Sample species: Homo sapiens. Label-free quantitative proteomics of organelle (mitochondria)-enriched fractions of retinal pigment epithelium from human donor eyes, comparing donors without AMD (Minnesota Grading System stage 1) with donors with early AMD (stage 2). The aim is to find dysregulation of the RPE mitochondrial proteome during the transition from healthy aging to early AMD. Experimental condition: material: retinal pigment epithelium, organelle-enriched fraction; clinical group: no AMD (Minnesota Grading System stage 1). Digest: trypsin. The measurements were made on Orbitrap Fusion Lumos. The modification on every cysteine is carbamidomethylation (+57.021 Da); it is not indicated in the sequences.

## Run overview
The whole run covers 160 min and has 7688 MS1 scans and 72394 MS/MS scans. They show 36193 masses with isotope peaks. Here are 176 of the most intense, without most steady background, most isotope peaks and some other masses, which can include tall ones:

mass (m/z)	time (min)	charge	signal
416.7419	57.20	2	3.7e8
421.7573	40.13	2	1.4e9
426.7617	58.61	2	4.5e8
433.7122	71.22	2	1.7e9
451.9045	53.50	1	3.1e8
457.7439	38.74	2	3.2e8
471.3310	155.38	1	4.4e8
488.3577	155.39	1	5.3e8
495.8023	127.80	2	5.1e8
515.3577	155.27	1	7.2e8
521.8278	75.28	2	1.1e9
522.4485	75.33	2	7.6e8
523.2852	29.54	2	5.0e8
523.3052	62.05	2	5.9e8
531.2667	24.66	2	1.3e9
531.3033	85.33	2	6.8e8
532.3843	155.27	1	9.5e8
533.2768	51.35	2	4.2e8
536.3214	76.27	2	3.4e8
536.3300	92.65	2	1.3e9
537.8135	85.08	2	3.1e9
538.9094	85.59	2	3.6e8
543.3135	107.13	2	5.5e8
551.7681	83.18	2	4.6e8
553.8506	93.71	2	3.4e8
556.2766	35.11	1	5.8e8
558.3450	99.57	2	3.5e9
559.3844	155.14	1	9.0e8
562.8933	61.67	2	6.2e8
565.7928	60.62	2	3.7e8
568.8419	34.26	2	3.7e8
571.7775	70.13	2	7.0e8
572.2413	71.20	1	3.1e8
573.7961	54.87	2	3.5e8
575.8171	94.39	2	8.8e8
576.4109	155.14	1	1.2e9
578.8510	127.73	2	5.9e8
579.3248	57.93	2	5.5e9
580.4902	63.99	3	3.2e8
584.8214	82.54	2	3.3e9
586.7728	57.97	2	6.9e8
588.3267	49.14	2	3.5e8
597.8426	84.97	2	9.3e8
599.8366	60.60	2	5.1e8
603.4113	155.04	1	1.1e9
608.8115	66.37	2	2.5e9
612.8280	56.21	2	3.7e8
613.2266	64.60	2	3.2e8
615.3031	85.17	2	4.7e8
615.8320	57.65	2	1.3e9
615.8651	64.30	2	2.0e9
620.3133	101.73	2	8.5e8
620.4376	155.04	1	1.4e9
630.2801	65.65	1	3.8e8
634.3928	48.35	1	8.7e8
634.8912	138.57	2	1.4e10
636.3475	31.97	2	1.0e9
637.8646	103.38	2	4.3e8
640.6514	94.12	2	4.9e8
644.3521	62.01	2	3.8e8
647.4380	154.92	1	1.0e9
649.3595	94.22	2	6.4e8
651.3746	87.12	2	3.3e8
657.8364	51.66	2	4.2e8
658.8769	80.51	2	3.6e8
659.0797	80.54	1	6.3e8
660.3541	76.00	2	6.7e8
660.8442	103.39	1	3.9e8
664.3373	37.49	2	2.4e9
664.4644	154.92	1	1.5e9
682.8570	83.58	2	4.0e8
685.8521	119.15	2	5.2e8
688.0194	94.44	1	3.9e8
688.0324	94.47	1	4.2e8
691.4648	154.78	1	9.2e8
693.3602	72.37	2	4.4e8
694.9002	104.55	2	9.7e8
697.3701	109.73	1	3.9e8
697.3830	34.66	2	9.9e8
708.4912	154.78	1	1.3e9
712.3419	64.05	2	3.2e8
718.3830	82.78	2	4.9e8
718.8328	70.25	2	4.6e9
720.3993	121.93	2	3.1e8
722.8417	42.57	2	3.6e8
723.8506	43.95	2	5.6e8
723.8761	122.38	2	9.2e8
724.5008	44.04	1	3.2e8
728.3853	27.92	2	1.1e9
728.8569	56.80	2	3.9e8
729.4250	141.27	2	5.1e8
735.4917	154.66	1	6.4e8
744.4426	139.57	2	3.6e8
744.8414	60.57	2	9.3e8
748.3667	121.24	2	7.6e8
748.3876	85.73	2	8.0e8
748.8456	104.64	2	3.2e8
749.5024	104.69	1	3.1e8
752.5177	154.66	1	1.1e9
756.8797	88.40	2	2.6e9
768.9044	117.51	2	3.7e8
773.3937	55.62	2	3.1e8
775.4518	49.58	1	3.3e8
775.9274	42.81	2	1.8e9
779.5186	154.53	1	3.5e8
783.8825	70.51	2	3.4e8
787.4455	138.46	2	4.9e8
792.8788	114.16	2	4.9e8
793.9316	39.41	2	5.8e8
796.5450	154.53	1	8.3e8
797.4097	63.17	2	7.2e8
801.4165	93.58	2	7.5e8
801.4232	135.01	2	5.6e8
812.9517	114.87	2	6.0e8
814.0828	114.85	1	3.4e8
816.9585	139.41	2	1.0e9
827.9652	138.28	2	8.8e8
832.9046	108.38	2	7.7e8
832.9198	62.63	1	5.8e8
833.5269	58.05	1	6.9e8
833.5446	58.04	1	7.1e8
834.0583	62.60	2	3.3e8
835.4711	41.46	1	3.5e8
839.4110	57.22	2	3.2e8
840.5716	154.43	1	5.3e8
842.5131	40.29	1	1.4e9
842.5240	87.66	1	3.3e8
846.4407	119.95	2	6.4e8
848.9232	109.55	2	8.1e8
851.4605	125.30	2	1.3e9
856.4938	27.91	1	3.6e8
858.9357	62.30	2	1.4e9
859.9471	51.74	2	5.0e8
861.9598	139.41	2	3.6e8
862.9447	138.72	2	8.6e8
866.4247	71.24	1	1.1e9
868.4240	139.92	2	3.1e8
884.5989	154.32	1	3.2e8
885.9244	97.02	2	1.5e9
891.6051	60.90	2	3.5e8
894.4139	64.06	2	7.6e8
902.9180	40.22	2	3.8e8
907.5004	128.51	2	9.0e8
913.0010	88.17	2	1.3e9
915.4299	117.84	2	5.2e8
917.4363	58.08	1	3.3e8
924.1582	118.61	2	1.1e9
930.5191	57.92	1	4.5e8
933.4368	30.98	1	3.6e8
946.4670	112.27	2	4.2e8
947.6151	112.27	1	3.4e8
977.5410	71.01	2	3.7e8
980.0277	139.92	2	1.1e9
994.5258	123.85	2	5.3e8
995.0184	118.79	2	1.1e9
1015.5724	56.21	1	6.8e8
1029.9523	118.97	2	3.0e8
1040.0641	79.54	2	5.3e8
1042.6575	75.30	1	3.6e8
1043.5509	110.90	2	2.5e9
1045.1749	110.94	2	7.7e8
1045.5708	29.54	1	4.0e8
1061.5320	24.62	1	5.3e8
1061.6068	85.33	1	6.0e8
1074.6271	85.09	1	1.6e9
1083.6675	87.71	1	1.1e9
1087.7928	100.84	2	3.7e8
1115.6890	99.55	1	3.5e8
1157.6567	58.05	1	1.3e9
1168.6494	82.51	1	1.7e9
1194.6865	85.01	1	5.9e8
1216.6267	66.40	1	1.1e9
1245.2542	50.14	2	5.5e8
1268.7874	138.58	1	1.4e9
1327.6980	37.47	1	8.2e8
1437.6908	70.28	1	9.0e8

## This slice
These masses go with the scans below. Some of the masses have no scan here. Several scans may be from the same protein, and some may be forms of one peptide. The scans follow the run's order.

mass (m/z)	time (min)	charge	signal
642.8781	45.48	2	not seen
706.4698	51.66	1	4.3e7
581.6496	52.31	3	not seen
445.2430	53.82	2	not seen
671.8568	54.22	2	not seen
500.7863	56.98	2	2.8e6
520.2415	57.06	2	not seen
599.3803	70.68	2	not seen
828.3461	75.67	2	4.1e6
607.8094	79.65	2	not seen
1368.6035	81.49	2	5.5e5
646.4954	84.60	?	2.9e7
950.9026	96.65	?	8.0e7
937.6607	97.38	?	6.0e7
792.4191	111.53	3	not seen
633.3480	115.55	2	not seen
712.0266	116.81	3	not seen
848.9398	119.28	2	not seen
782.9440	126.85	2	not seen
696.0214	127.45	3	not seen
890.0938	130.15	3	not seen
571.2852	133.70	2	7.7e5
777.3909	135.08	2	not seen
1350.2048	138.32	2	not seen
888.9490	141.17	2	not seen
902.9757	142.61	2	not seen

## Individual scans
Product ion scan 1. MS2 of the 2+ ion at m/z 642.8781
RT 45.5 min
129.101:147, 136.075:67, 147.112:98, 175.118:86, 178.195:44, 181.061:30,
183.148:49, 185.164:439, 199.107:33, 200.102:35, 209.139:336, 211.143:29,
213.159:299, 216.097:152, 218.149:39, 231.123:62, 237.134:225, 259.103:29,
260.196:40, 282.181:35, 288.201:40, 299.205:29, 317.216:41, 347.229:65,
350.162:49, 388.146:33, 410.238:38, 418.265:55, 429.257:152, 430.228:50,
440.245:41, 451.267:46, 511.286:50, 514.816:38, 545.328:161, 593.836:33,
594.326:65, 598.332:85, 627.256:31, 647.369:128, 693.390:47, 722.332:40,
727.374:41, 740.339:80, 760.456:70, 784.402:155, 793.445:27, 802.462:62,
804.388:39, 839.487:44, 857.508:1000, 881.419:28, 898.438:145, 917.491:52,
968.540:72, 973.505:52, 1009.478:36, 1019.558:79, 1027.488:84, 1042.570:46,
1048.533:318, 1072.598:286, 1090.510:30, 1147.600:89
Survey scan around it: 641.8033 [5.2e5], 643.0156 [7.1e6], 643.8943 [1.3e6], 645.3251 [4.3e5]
Peak labels:
147.112	y1
347.229	y3
418.265	y4
647.369	y6
760.456	y7
857.508	y8
429.257	y8++
1072.598	y10
213.159	b2
129.101	y1-H2O
968.540	y9-NH3
282.181	b3-H2O
410.238	b4-H2O
185.164	a2
183.148	PL-CO internal
200.102	QA internal
211.143	PL internal
216.097	SQ internal
511.286	PLTQA internal
Suggested sequence: VLSQPLTQATVK - very strong

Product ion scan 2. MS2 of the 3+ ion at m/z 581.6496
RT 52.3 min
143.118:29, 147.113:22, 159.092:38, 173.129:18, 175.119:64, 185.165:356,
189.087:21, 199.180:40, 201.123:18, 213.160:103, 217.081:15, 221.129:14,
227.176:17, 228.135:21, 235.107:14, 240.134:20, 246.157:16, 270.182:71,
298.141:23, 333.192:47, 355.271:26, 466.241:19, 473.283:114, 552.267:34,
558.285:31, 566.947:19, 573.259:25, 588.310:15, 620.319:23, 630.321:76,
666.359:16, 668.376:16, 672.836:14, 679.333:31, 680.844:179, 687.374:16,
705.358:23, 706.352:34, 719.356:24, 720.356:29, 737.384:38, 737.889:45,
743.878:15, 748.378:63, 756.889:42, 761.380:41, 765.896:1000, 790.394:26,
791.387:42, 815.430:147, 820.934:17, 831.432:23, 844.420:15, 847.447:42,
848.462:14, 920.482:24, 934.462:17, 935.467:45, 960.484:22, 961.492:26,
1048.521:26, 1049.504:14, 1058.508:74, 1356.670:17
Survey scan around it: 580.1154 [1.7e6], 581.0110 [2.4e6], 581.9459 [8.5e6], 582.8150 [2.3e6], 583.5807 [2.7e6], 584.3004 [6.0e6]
Peak labels:
175.119	y1
246.157	y2
473.283	y4
588.310	y5
687.374	y6
630.321	y11++
680.844	y12++
737.384	y13++
765.896	y14++
815.430	y15++
213.160	b2
270.182	b3
756.889	y14-H2O++
185.165	a2
228.135	QV internal
737.889	y13++ M+1
Suggested sequence: LVGLTGTREEVDQVAR - very strong

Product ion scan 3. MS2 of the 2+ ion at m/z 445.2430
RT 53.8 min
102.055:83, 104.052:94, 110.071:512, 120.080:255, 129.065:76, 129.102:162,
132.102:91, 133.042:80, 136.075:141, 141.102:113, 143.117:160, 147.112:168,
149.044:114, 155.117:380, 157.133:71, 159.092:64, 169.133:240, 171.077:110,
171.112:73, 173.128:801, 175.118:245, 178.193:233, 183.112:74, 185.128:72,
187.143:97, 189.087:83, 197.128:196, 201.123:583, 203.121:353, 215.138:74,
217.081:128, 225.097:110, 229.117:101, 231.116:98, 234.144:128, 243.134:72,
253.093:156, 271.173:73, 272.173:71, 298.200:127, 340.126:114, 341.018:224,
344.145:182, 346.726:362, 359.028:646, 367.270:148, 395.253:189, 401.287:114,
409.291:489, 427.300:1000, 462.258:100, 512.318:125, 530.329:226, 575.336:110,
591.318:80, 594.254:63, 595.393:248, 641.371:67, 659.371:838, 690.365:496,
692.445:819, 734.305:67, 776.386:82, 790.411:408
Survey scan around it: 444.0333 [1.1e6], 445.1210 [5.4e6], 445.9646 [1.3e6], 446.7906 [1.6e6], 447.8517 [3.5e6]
Peak labels:
175.118	y1
401.287	y3
530.329	y4
659.371	y5
790.411	y6
231.116	b2
271.173	y2-NH3
512.318	y4-H2O
203.121	a2
102.055	imm. E
104.052	imm. M
Suggested sequence: VMEELLR - very strong

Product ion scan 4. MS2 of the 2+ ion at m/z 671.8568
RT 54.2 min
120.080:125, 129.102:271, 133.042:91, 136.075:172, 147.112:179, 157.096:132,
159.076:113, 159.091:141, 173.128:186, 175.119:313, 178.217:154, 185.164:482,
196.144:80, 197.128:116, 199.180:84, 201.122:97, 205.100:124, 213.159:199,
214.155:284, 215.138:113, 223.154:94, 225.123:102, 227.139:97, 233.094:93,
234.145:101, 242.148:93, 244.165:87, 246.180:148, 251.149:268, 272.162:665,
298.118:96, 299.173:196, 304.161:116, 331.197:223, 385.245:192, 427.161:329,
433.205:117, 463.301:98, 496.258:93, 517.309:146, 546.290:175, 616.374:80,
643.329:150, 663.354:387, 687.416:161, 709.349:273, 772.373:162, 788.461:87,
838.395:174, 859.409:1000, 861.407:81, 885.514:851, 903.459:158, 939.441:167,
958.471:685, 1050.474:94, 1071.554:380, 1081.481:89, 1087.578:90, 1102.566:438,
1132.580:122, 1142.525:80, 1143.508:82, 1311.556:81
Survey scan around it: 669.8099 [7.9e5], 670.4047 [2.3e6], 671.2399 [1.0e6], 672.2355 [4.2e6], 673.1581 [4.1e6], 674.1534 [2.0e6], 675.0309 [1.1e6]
Peak labels:
175.119	y1
496.258	y4
643.329	y5
772.373	y6
859.409	y7
958.471	y8
159.076	b2
272.162	b3
385.245	b4
1071.554	b10
244.165	a3
663.354	precursor-NH3++
120.080	imm. F
Suggested sequence: SAILVSEFSHPR - very strong

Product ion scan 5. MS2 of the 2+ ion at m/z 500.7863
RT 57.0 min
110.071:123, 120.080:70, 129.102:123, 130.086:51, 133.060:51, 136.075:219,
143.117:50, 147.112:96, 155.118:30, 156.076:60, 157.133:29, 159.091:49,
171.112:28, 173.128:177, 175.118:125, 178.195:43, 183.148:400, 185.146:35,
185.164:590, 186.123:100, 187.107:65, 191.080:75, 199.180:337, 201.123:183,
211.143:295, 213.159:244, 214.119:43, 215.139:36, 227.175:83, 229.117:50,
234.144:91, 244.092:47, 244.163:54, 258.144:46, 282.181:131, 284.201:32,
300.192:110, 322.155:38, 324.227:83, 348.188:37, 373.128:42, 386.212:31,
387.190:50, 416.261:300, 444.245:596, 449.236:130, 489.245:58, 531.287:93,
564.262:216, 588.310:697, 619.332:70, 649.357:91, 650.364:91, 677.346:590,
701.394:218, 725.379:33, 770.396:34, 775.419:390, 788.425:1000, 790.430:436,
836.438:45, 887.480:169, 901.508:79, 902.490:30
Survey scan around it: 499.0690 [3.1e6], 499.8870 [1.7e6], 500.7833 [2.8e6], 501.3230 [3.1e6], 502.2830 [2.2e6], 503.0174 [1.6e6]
Peak labels:
147.112	y1
234.144	y2
348.188	y3
449.236	y4
564.262	y5
677.346	y6
790.430	y7
887.480	y8
444.245	y8++
211.143	b2
324.227	b3
129.102	y1-H2O
130.086	y1-NH3
183.148	a2
Suggested sequence: LPLLDTNSK - very strong
Probably mixed in: VLSIGDGIAR, charge 2, m/z 500.79; its peaks: y1 175.118, b2 213.159, b3 300.192, y4 416.261, y5 531.287, y6 588.310, y7 701.394, y8 788.425, y9 901.508

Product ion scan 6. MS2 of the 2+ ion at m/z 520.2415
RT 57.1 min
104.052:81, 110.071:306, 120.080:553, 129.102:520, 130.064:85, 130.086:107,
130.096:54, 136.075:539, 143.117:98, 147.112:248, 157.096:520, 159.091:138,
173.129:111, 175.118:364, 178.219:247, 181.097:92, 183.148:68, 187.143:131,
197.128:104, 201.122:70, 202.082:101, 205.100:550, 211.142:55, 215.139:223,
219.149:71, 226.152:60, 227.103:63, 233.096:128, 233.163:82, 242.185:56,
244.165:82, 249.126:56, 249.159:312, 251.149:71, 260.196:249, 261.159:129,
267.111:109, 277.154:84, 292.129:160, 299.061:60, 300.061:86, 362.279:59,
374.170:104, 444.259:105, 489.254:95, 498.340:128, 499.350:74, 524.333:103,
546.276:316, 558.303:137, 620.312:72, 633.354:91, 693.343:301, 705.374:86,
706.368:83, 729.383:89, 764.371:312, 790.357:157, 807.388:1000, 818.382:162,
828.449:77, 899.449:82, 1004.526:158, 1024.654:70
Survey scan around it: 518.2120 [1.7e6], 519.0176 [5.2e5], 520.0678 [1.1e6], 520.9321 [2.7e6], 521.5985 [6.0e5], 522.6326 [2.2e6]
Peak labels:
175.118	y1
489.254	y3
546.276	y4
693.343	y5
807.388	y6
233.096	b2
790.357	y6-NH3
205.100	a2
104.052	imm. M
120.080	imm. F
159.091	imm. W
Suggested sequence: TMNFGWQR - very strong

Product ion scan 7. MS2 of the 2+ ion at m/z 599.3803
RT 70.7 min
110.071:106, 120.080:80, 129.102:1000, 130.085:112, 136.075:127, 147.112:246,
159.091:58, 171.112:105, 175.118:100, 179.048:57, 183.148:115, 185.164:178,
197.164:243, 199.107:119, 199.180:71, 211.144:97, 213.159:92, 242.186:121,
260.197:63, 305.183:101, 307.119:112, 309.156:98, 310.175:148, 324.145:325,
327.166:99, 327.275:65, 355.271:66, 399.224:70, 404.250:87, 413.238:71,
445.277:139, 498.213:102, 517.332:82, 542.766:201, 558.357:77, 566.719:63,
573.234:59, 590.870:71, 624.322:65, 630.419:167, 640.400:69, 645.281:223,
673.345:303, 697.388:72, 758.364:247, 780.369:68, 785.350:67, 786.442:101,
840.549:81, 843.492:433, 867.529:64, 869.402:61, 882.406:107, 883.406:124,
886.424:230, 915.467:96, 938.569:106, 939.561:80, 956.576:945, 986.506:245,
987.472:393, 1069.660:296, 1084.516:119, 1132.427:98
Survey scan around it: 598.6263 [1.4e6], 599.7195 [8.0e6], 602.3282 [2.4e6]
Peak labels:
147.112	y1
260.197	y2
445.277	y4
558.357	y5
640.400	b7
938.569	b10
129.102	y1-H2O
130.085	y1-NH3
242.186	y2-H2O
590.870	precursor-NH3++
Suggested sequence: SVLAAVVIANLK - strong

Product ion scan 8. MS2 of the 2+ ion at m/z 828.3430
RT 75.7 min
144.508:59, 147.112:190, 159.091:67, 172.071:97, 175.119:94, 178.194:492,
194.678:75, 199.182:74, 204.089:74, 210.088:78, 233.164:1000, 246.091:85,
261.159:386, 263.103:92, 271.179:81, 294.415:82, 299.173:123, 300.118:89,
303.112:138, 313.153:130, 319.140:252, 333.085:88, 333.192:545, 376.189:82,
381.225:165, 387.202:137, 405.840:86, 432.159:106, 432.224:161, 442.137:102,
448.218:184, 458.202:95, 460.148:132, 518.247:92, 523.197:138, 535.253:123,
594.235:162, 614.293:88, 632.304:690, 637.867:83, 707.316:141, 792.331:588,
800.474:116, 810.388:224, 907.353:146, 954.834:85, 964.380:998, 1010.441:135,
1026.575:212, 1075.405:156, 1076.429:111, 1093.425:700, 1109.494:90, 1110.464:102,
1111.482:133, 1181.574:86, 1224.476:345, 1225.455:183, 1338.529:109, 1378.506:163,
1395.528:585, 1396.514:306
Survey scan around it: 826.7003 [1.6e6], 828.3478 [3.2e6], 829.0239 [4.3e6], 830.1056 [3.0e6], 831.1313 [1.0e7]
Peak labels:
147.112	y1
333.192	y2
448.218	y3
535.253	y4
632.304	y5
792.331	y6
907.353	y7
964.380	y8
1093.425	y9
1224.476	y10
1395.528	y12
261.159	b2
432.224	b4
614.293	y5-H2O
1075.405	y9-H2O
1378.506	y12-NH3
233.164	a2
172.071	GN internal
246.091	NM internal
300.118	PSD internal
303.112	GNM internal
319.140	FGN internal
333.085	GDC internal
460.148	DCPS internal
159.091	imm. W
Suggested sequence: LFGNMEGDCPSDWK - very strong

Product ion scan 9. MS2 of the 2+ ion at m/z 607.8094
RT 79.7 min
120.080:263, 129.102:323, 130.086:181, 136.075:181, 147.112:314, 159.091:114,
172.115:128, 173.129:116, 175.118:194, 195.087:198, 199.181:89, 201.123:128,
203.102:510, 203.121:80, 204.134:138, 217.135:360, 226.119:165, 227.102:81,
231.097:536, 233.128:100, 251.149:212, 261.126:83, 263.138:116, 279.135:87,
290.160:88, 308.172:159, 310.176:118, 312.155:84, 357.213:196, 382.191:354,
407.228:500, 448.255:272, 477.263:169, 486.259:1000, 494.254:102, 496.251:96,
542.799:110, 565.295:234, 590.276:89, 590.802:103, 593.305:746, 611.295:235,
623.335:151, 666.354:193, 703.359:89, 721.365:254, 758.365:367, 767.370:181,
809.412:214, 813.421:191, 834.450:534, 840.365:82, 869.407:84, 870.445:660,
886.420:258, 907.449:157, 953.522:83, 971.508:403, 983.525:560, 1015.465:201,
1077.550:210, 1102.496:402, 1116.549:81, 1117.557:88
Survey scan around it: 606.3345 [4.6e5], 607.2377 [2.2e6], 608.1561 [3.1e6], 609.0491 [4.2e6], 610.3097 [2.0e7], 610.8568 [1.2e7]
Peak labels:
147.112	y1
204.134	y2
448.255	y4
721.365	y6
907.449	y7
1077.550	y9
195.087	b2
308.172	b3
494.254	b4
767.370	b6
129.102	y1-H2O
130.086	y1-NH3
290.160	b3-H2O
120.080	imm. F
159.091	imm. W
Suggested sequence: HGLWICPFGK - very strong
Probably mixed in: TELGFTNYIR, charge 2, m/z 607.31; its peaks: y1 175.118, b2 231.097, y5 666.354, y6 813.421, y7 870.445, y8 983.525

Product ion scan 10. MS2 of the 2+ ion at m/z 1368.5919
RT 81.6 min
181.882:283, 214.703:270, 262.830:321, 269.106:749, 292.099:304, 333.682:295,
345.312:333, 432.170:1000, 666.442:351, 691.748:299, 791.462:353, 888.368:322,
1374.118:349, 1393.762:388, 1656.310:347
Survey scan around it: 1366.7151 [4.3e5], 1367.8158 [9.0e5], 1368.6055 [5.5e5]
Peak labels:
269.106	b2
432.170	b3
888.368	b7
Suggested sequence: MHYPMVEYCTPTTSGEDVRDFAK selected as M+2 - weak

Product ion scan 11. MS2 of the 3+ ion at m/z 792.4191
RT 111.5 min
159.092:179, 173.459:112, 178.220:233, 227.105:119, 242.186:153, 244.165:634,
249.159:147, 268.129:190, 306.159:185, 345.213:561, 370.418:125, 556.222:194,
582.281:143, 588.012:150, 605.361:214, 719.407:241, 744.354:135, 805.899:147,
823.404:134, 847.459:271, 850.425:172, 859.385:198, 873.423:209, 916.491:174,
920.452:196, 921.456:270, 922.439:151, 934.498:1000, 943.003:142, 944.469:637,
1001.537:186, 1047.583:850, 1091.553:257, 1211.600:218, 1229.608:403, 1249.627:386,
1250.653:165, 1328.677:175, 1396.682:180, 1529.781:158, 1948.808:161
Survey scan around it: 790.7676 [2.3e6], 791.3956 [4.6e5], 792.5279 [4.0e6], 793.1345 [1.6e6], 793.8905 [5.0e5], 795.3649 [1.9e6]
Peak labels:
244.165	y2
345.213	y3
605.361	y5
719.407	y6
847.459	y7
934.498	y8
1047.583	y9
242.186	b2
944.469	b8
1229.608	b11
1328.677	b12
916.491	y8-H2O
1211.600	b11-H2O
227.105	PE internal
556.222	PEEEA internal
Suggested sequence: IKFPEEEAPSTVLSQNLFTPK - very strong

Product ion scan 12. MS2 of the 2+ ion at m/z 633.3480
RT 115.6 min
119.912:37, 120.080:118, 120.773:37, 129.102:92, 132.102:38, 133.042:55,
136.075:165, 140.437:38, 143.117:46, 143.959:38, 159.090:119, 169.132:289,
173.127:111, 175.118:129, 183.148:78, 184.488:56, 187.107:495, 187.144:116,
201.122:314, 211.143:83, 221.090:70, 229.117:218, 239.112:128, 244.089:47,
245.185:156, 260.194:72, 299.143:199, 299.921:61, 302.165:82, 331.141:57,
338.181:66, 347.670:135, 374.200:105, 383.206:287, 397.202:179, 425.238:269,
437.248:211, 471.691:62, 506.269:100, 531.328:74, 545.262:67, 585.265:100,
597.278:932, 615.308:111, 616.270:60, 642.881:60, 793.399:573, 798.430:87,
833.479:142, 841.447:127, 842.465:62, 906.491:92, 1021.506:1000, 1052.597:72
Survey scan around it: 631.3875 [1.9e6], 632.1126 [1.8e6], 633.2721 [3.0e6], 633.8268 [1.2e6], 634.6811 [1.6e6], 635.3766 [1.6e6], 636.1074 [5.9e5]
Peak labels:
132.102	y1
245.185	y2
239.112	b2
338.181	b3
437.248	b4
597.278	b5
299.143	b5++
347.670	b6++
793.399	b7
397.202	b7++
906.491	b8
1021.506	b9
173.127	TV-CO internal
201.122	TV internal
229.117	ID internal
425.238	PVID internal
133.042	imm. C(cam)
Suggested sequence: HTVVCPVIDII - very strong

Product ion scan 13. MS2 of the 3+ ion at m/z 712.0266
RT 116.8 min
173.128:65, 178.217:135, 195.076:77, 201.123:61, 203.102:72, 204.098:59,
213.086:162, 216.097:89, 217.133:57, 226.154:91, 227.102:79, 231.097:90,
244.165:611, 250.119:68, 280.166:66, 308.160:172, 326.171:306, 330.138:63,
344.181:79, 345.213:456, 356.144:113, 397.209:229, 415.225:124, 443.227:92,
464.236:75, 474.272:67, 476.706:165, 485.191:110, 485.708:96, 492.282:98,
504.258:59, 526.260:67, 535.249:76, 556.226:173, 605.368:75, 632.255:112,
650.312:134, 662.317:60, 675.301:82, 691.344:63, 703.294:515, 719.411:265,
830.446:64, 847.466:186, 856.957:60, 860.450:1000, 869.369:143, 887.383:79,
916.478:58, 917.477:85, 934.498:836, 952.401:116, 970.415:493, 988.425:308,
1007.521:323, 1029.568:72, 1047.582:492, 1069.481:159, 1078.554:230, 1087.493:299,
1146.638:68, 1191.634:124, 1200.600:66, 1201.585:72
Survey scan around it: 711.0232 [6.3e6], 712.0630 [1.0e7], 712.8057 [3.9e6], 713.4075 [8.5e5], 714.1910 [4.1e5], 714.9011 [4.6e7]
Relative to scan 11, this peptide measures about 241.18 Da lighter. Recurring here: that scan's y2, y3, y5, y6, y7, y8 and y9. Moved by the same mass: scan 11's b8 to 703.294 (b6 here), b11 to 988.425 (b9 here), b12 to 1087.493 (b10 here).
Peak labels:
244.165	y2
345.213	y3
492.282	y4
605.368	y5
719.411	y6
847.466	y7
934.498	y8
1047.582	y9
1146.638	y10
632.255	b5
703.294	b6
887.383	b8
988.425	b9
1087.493	b10
226.154	y2-H2O
474.272	y4-H2O
830.446	y7-NH3
916.478	y8-H2O
917.477	y8-NH3
1029.568	y9-H2O
869.369	b8-H2O
970.415	b9-H2O
1069.481	b10-H2O
217.133	a2
675.301	a6
173.128	TV-CO internal
201.123	TV internal
216.097	SQ internal
227.102	PE internal
330.138	SQN internal
356.144	PEE internal
443.227	LSQN internal
485.191	PEEE internal
556.226	PEEEA internal
Suggested sequence: FPEEEAPSTVLSQNLFTPK - very strong

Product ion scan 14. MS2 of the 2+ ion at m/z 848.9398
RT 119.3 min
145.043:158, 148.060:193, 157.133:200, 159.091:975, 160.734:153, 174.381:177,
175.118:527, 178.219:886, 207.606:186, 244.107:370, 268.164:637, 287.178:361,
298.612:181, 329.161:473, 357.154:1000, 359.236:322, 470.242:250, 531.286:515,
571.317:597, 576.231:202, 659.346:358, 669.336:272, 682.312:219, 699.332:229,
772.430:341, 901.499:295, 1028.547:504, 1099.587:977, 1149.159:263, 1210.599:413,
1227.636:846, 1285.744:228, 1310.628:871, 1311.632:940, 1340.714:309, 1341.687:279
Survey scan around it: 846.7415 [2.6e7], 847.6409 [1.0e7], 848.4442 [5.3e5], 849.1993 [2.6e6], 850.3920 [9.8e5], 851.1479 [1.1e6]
Peak labels:
175.118	y1
359.236	y3
531.286	y5
659.346	y6
772.430	y7
1028.547	y9
1099.587	y10
1227.636	y11
1340.714	y12
357.154	b3
470.242	b4
669.336	b6
1210.599	y11-NH3
329.161	a3
244.107	GW internal
159.091	imm. W
Suggested sequence: (ac)-AGWIQAQQLQGDALR - very strong

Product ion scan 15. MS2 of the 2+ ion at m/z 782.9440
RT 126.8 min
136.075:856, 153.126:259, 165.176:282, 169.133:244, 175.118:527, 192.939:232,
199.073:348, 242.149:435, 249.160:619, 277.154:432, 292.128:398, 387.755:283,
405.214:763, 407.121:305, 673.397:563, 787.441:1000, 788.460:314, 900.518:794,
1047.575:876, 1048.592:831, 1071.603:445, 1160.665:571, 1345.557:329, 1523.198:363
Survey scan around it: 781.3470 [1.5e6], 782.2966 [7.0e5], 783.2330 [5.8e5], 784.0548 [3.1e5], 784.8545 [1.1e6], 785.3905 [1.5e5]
Peak labels:
175.118	y1
673.397	y6
787.441	y7
900.518	y8
1047.575	y9
1160.665	y10
277.154	b2
405.214	b3
249.160	a2
242.149	QL internal
292.128	YQ internal
136.075	imm. Y
Suggested sequence: IYQLFLNGNLLTR - very strong

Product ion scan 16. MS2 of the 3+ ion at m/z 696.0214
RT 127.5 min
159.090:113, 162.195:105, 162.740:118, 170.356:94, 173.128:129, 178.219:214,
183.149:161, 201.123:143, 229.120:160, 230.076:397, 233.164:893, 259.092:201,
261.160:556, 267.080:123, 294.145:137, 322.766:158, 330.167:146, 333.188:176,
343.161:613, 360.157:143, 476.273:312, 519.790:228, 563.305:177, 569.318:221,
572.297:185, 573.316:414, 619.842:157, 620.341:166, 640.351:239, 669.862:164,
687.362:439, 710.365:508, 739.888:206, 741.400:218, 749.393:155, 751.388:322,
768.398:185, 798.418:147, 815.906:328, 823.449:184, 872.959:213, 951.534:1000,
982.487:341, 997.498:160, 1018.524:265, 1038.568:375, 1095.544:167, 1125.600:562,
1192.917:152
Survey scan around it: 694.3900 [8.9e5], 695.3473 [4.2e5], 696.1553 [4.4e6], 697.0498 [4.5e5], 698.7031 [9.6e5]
Peak labels:
573.316	y5
710.365	y6
823.449	y7
669.862	y12++
751.388	y13++
815.906	y14++
230.076	b2
343.161	b3
Suggested sequence: NDLLEYSSLDLLHLGNNR - strong
Probably mixed in: LFETVEELSSPLTAHVTGR, charge 3, m/z 696.03; its peaks: b2 261.160, y3 333.188, y6 640.351, y7 741.400, y9 951.534, y10 1038.568, y11 1125.600

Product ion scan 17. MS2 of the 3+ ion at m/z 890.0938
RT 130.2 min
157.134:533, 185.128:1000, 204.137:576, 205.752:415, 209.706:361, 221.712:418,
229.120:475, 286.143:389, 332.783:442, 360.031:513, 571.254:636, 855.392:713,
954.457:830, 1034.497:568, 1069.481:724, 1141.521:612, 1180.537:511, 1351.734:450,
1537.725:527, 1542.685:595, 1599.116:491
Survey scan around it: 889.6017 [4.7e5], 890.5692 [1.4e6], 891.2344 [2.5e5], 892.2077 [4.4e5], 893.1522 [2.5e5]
Peak labels:
204.137	y2
571.254	y5
855.392	y8
954.457	y9
1069.481	y10
1542.685	y14
1034.497	y19++
185.128	b2
157.134	a2
229.120	VE internal
Suggested sequence: LAVEGMVAELINCQADVNAVDDHGK - strong

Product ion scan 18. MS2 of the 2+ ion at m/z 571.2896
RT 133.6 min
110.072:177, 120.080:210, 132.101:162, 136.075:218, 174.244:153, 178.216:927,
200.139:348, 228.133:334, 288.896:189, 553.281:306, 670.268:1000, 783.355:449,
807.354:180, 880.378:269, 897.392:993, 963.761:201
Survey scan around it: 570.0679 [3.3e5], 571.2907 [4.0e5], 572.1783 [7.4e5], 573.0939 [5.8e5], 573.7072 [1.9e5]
Peak labels:
132.101	y1
670.268	b6
783.355	b7
897.392	b8
880.378	b8-NH3
200.139	IN-CO internal
228.133	IN internal
553.281	PPMIN internal
Suggested sequence: CPSPPMINLI - moderate

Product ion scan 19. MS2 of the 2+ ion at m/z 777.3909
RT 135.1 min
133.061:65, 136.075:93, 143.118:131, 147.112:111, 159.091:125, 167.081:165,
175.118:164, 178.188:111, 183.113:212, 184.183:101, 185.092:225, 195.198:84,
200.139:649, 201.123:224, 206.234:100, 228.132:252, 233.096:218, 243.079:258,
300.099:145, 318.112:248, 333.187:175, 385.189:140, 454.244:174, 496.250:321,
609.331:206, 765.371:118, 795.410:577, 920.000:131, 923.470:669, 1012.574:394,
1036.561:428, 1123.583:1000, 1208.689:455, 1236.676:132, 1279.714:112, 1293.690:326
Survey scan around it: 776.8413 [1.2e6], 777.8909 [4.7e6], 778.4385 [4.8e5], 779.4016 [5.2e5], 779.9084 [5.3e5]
Peak labels:
175.118	y1
333.187	y3
496.250	y4
609.331	y5
795.410	y6
923.470	y7
1036.561	y8
1123.583	y9
1236.676	y10
1293.690	y11
318.112	b3
243.079	b2-H2O
300.099	b3-H2O
233.096	a2
183.113	LS-H2O internal
201.123	LS internal
136.075	imm. Y
159.091	imm. W
Suggested sequence: EMGLSLQWLYSAR - very strong

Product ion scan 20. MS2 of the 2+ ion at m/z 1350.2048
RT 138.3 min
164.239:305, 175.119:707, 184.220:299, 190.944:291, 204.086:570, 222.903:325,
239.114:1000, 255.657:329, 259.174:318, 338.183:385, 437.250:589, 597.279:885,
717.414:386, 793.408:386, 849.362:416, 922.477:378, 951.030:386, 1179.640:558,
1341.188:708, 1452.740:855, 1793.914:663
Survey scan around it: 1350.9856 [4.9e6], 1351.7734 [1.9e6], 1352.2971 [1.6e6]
Compared with scan 12, this peptide measures about 1433.71 Da heavier. The peaks in common include scan 12's b2, b3, b4, b5 and b7.
Peak labels:
175.119	y1
1179.640	y11
1452.740	y14
1793.914	y17
239.114	b2
338.183	b3
437.250	b4
597.279	b5
793.408	b7
1341.188	precursor-H2O++
Suggested sequence: HTVVCPVIDIISADTLAYSSSPVVR - strong

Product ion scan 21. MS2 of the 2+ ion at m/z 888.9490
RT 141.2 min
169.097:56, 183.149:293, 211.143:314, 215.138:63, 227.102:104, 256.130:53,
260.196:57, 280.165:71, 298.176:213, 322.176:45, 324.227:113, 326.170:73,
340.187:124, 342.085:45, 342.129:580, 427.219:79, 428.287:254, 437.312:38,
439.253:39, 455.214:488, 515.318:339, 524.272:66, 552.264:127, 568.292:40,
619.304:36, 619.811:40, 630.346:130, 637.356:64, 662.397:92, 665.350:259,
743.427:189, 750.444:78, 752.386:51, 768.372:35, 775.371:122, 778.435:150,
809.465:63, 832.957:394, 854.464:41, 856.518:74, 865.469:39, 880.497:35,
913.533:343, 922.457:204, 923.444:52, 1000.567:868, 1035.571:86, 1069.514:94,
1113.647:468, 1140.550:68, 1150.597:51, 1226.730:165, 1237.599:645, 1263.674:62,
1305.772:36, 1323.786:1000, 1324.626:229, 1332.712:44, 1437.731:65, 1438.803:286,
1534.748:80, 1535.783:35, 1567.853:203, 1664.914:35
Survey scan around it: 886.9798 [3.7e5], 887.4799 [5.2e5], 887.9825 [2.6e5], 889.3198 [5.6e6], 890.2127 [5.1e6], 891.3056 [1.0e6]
Peak labels:
775.371	y7
1069.514	y9
1140.550	y10
1237.599	y11
619.304	y11++
1324.626	y12
1437.731	y13
1534.748	y14
340.187	b3
637.356	b6
322.176	b3-H2O
215.138	a2
619.811	y11++ M+1
Suggested sequence: ELPLSPAFFGED(-h2o)GIFR - moderate; or ELPLSPAFFGE(-h2o)DGIFR - very weak
The fragments leave the site open.

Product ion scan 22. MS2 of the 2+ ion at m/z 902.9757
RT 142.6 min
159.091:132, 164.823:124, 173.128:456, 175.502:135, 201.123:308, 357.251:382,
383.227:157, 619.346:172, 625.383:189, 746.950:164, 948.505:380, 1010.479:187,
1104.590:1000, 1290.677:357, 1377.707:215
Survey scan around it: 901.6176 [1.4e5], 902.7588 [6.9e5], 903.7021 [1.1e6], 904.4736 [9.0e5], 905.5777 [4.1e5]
Peak labels:
357.251	y3
619.346	y5
948.505	y8
1104.590	y10
1290.677	y11
1377.707	y12
201.123	b2
173.128	a2
159.091	imm. W
Suggested sequence: SILNSWGVTDLFDPLK - strong

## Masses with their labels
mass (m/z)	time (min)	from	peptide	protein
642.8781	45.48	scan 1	VLSQPLTQATVK	RPN2
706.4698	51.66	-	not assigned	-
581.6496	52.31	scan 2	LVGLTGTREEVDQVAR	SCO1
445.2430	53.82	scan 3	VMEELLR	MROH1
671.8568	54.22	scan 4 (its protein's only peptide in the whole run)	SAILVSEFSHPR	FUT10 (rests on one peptide)
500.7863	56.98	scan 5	LPLLDTNSK	MROH1
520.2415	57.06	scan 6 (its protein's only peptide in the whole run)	TMNFGWQR	SLC30A2 (rests on one peptide)
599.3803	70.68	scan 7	SVLAAVVIANLK	SLC26A4
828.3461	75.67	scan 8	LFGNMEGDCPSDWK	TFRC
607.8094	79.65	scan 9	HGLWICPFGK	TMEM267
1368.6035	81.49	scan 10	MHYPMVEYCTPTTSGEDVRDFAK selected as M+2 (uncertain)	DMD, if the peptide is right
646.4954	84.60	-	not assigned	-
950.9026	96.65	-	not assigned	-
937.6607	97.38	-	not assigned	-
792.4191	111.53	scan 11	IKFPEEEAPSTVLSQNLFTPK	RPN2
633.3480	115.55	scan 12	HTVVCPVIDII	GALNT11
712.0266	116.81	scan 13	FPEEEAPSTVLSQNLFTPK	RPN2
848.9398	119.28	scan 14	(ac)-AGWIQAQQLQGDALR	STAT5A
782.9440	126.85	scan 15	IYQLFLNGNLLTR	SLITRK2
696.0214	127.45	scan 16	NDLLEYSSLDLLHLGNNR	SLITRK2
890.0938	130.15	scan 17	LAVEGMVAELINCQADVNAVDDHGK	NOTCH2
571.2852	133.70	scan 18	CPSPPMINLI (uncertain)	PPT1, if the peptide is right
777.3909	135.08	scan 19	EMGLSLQWLYSAR	TFRC
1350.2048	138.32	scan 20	HTVVCPVIDIISADTLAYSSSPVVR	GALNT11
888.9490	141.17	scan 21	ELPLSPAFFGED(-h2o)GIFR (site uncertain)	PBXIP1
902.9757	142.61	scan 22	SILNSWGVTDLFDPLK	SERPINE3

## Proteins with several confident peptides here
- Scans 1, 11 and 13: 3 peptides of Dolichyl-diphosphooligosaccharide--protein glycosyltransferase subunit 2 (RPN2, P04844). These scans cover residues 295-306 and 503-523 of its 631 residues.
- Scans 3 and 5: 2 peptides of Maestro heat-like repeat-containing protein family member 1 (MROH1, Q8NDA8). These scans cover residues 125-131 and 397-405 of its 1641 residues.
- Scans 8 and 19: 2 peptides of Transferrin receptor protein 1 (TFRC, P02786). These scans cover residues 345-358 and 634-646 of its 760 residues.
- Scans 12 and 20: 2 peptides of Polypeptide N-acetylgalactosaminyltransferase 11 (GALNT11, Q8NCW6). These scans cover residues 267-291 of its 608 residues.
- Scans 15 and 16: 2 peptides of SLIT and NTRK-like protein 2 (SLITRK2, Q9H156). These scans cover residues 64-76 and 393-410 of its 845 residues.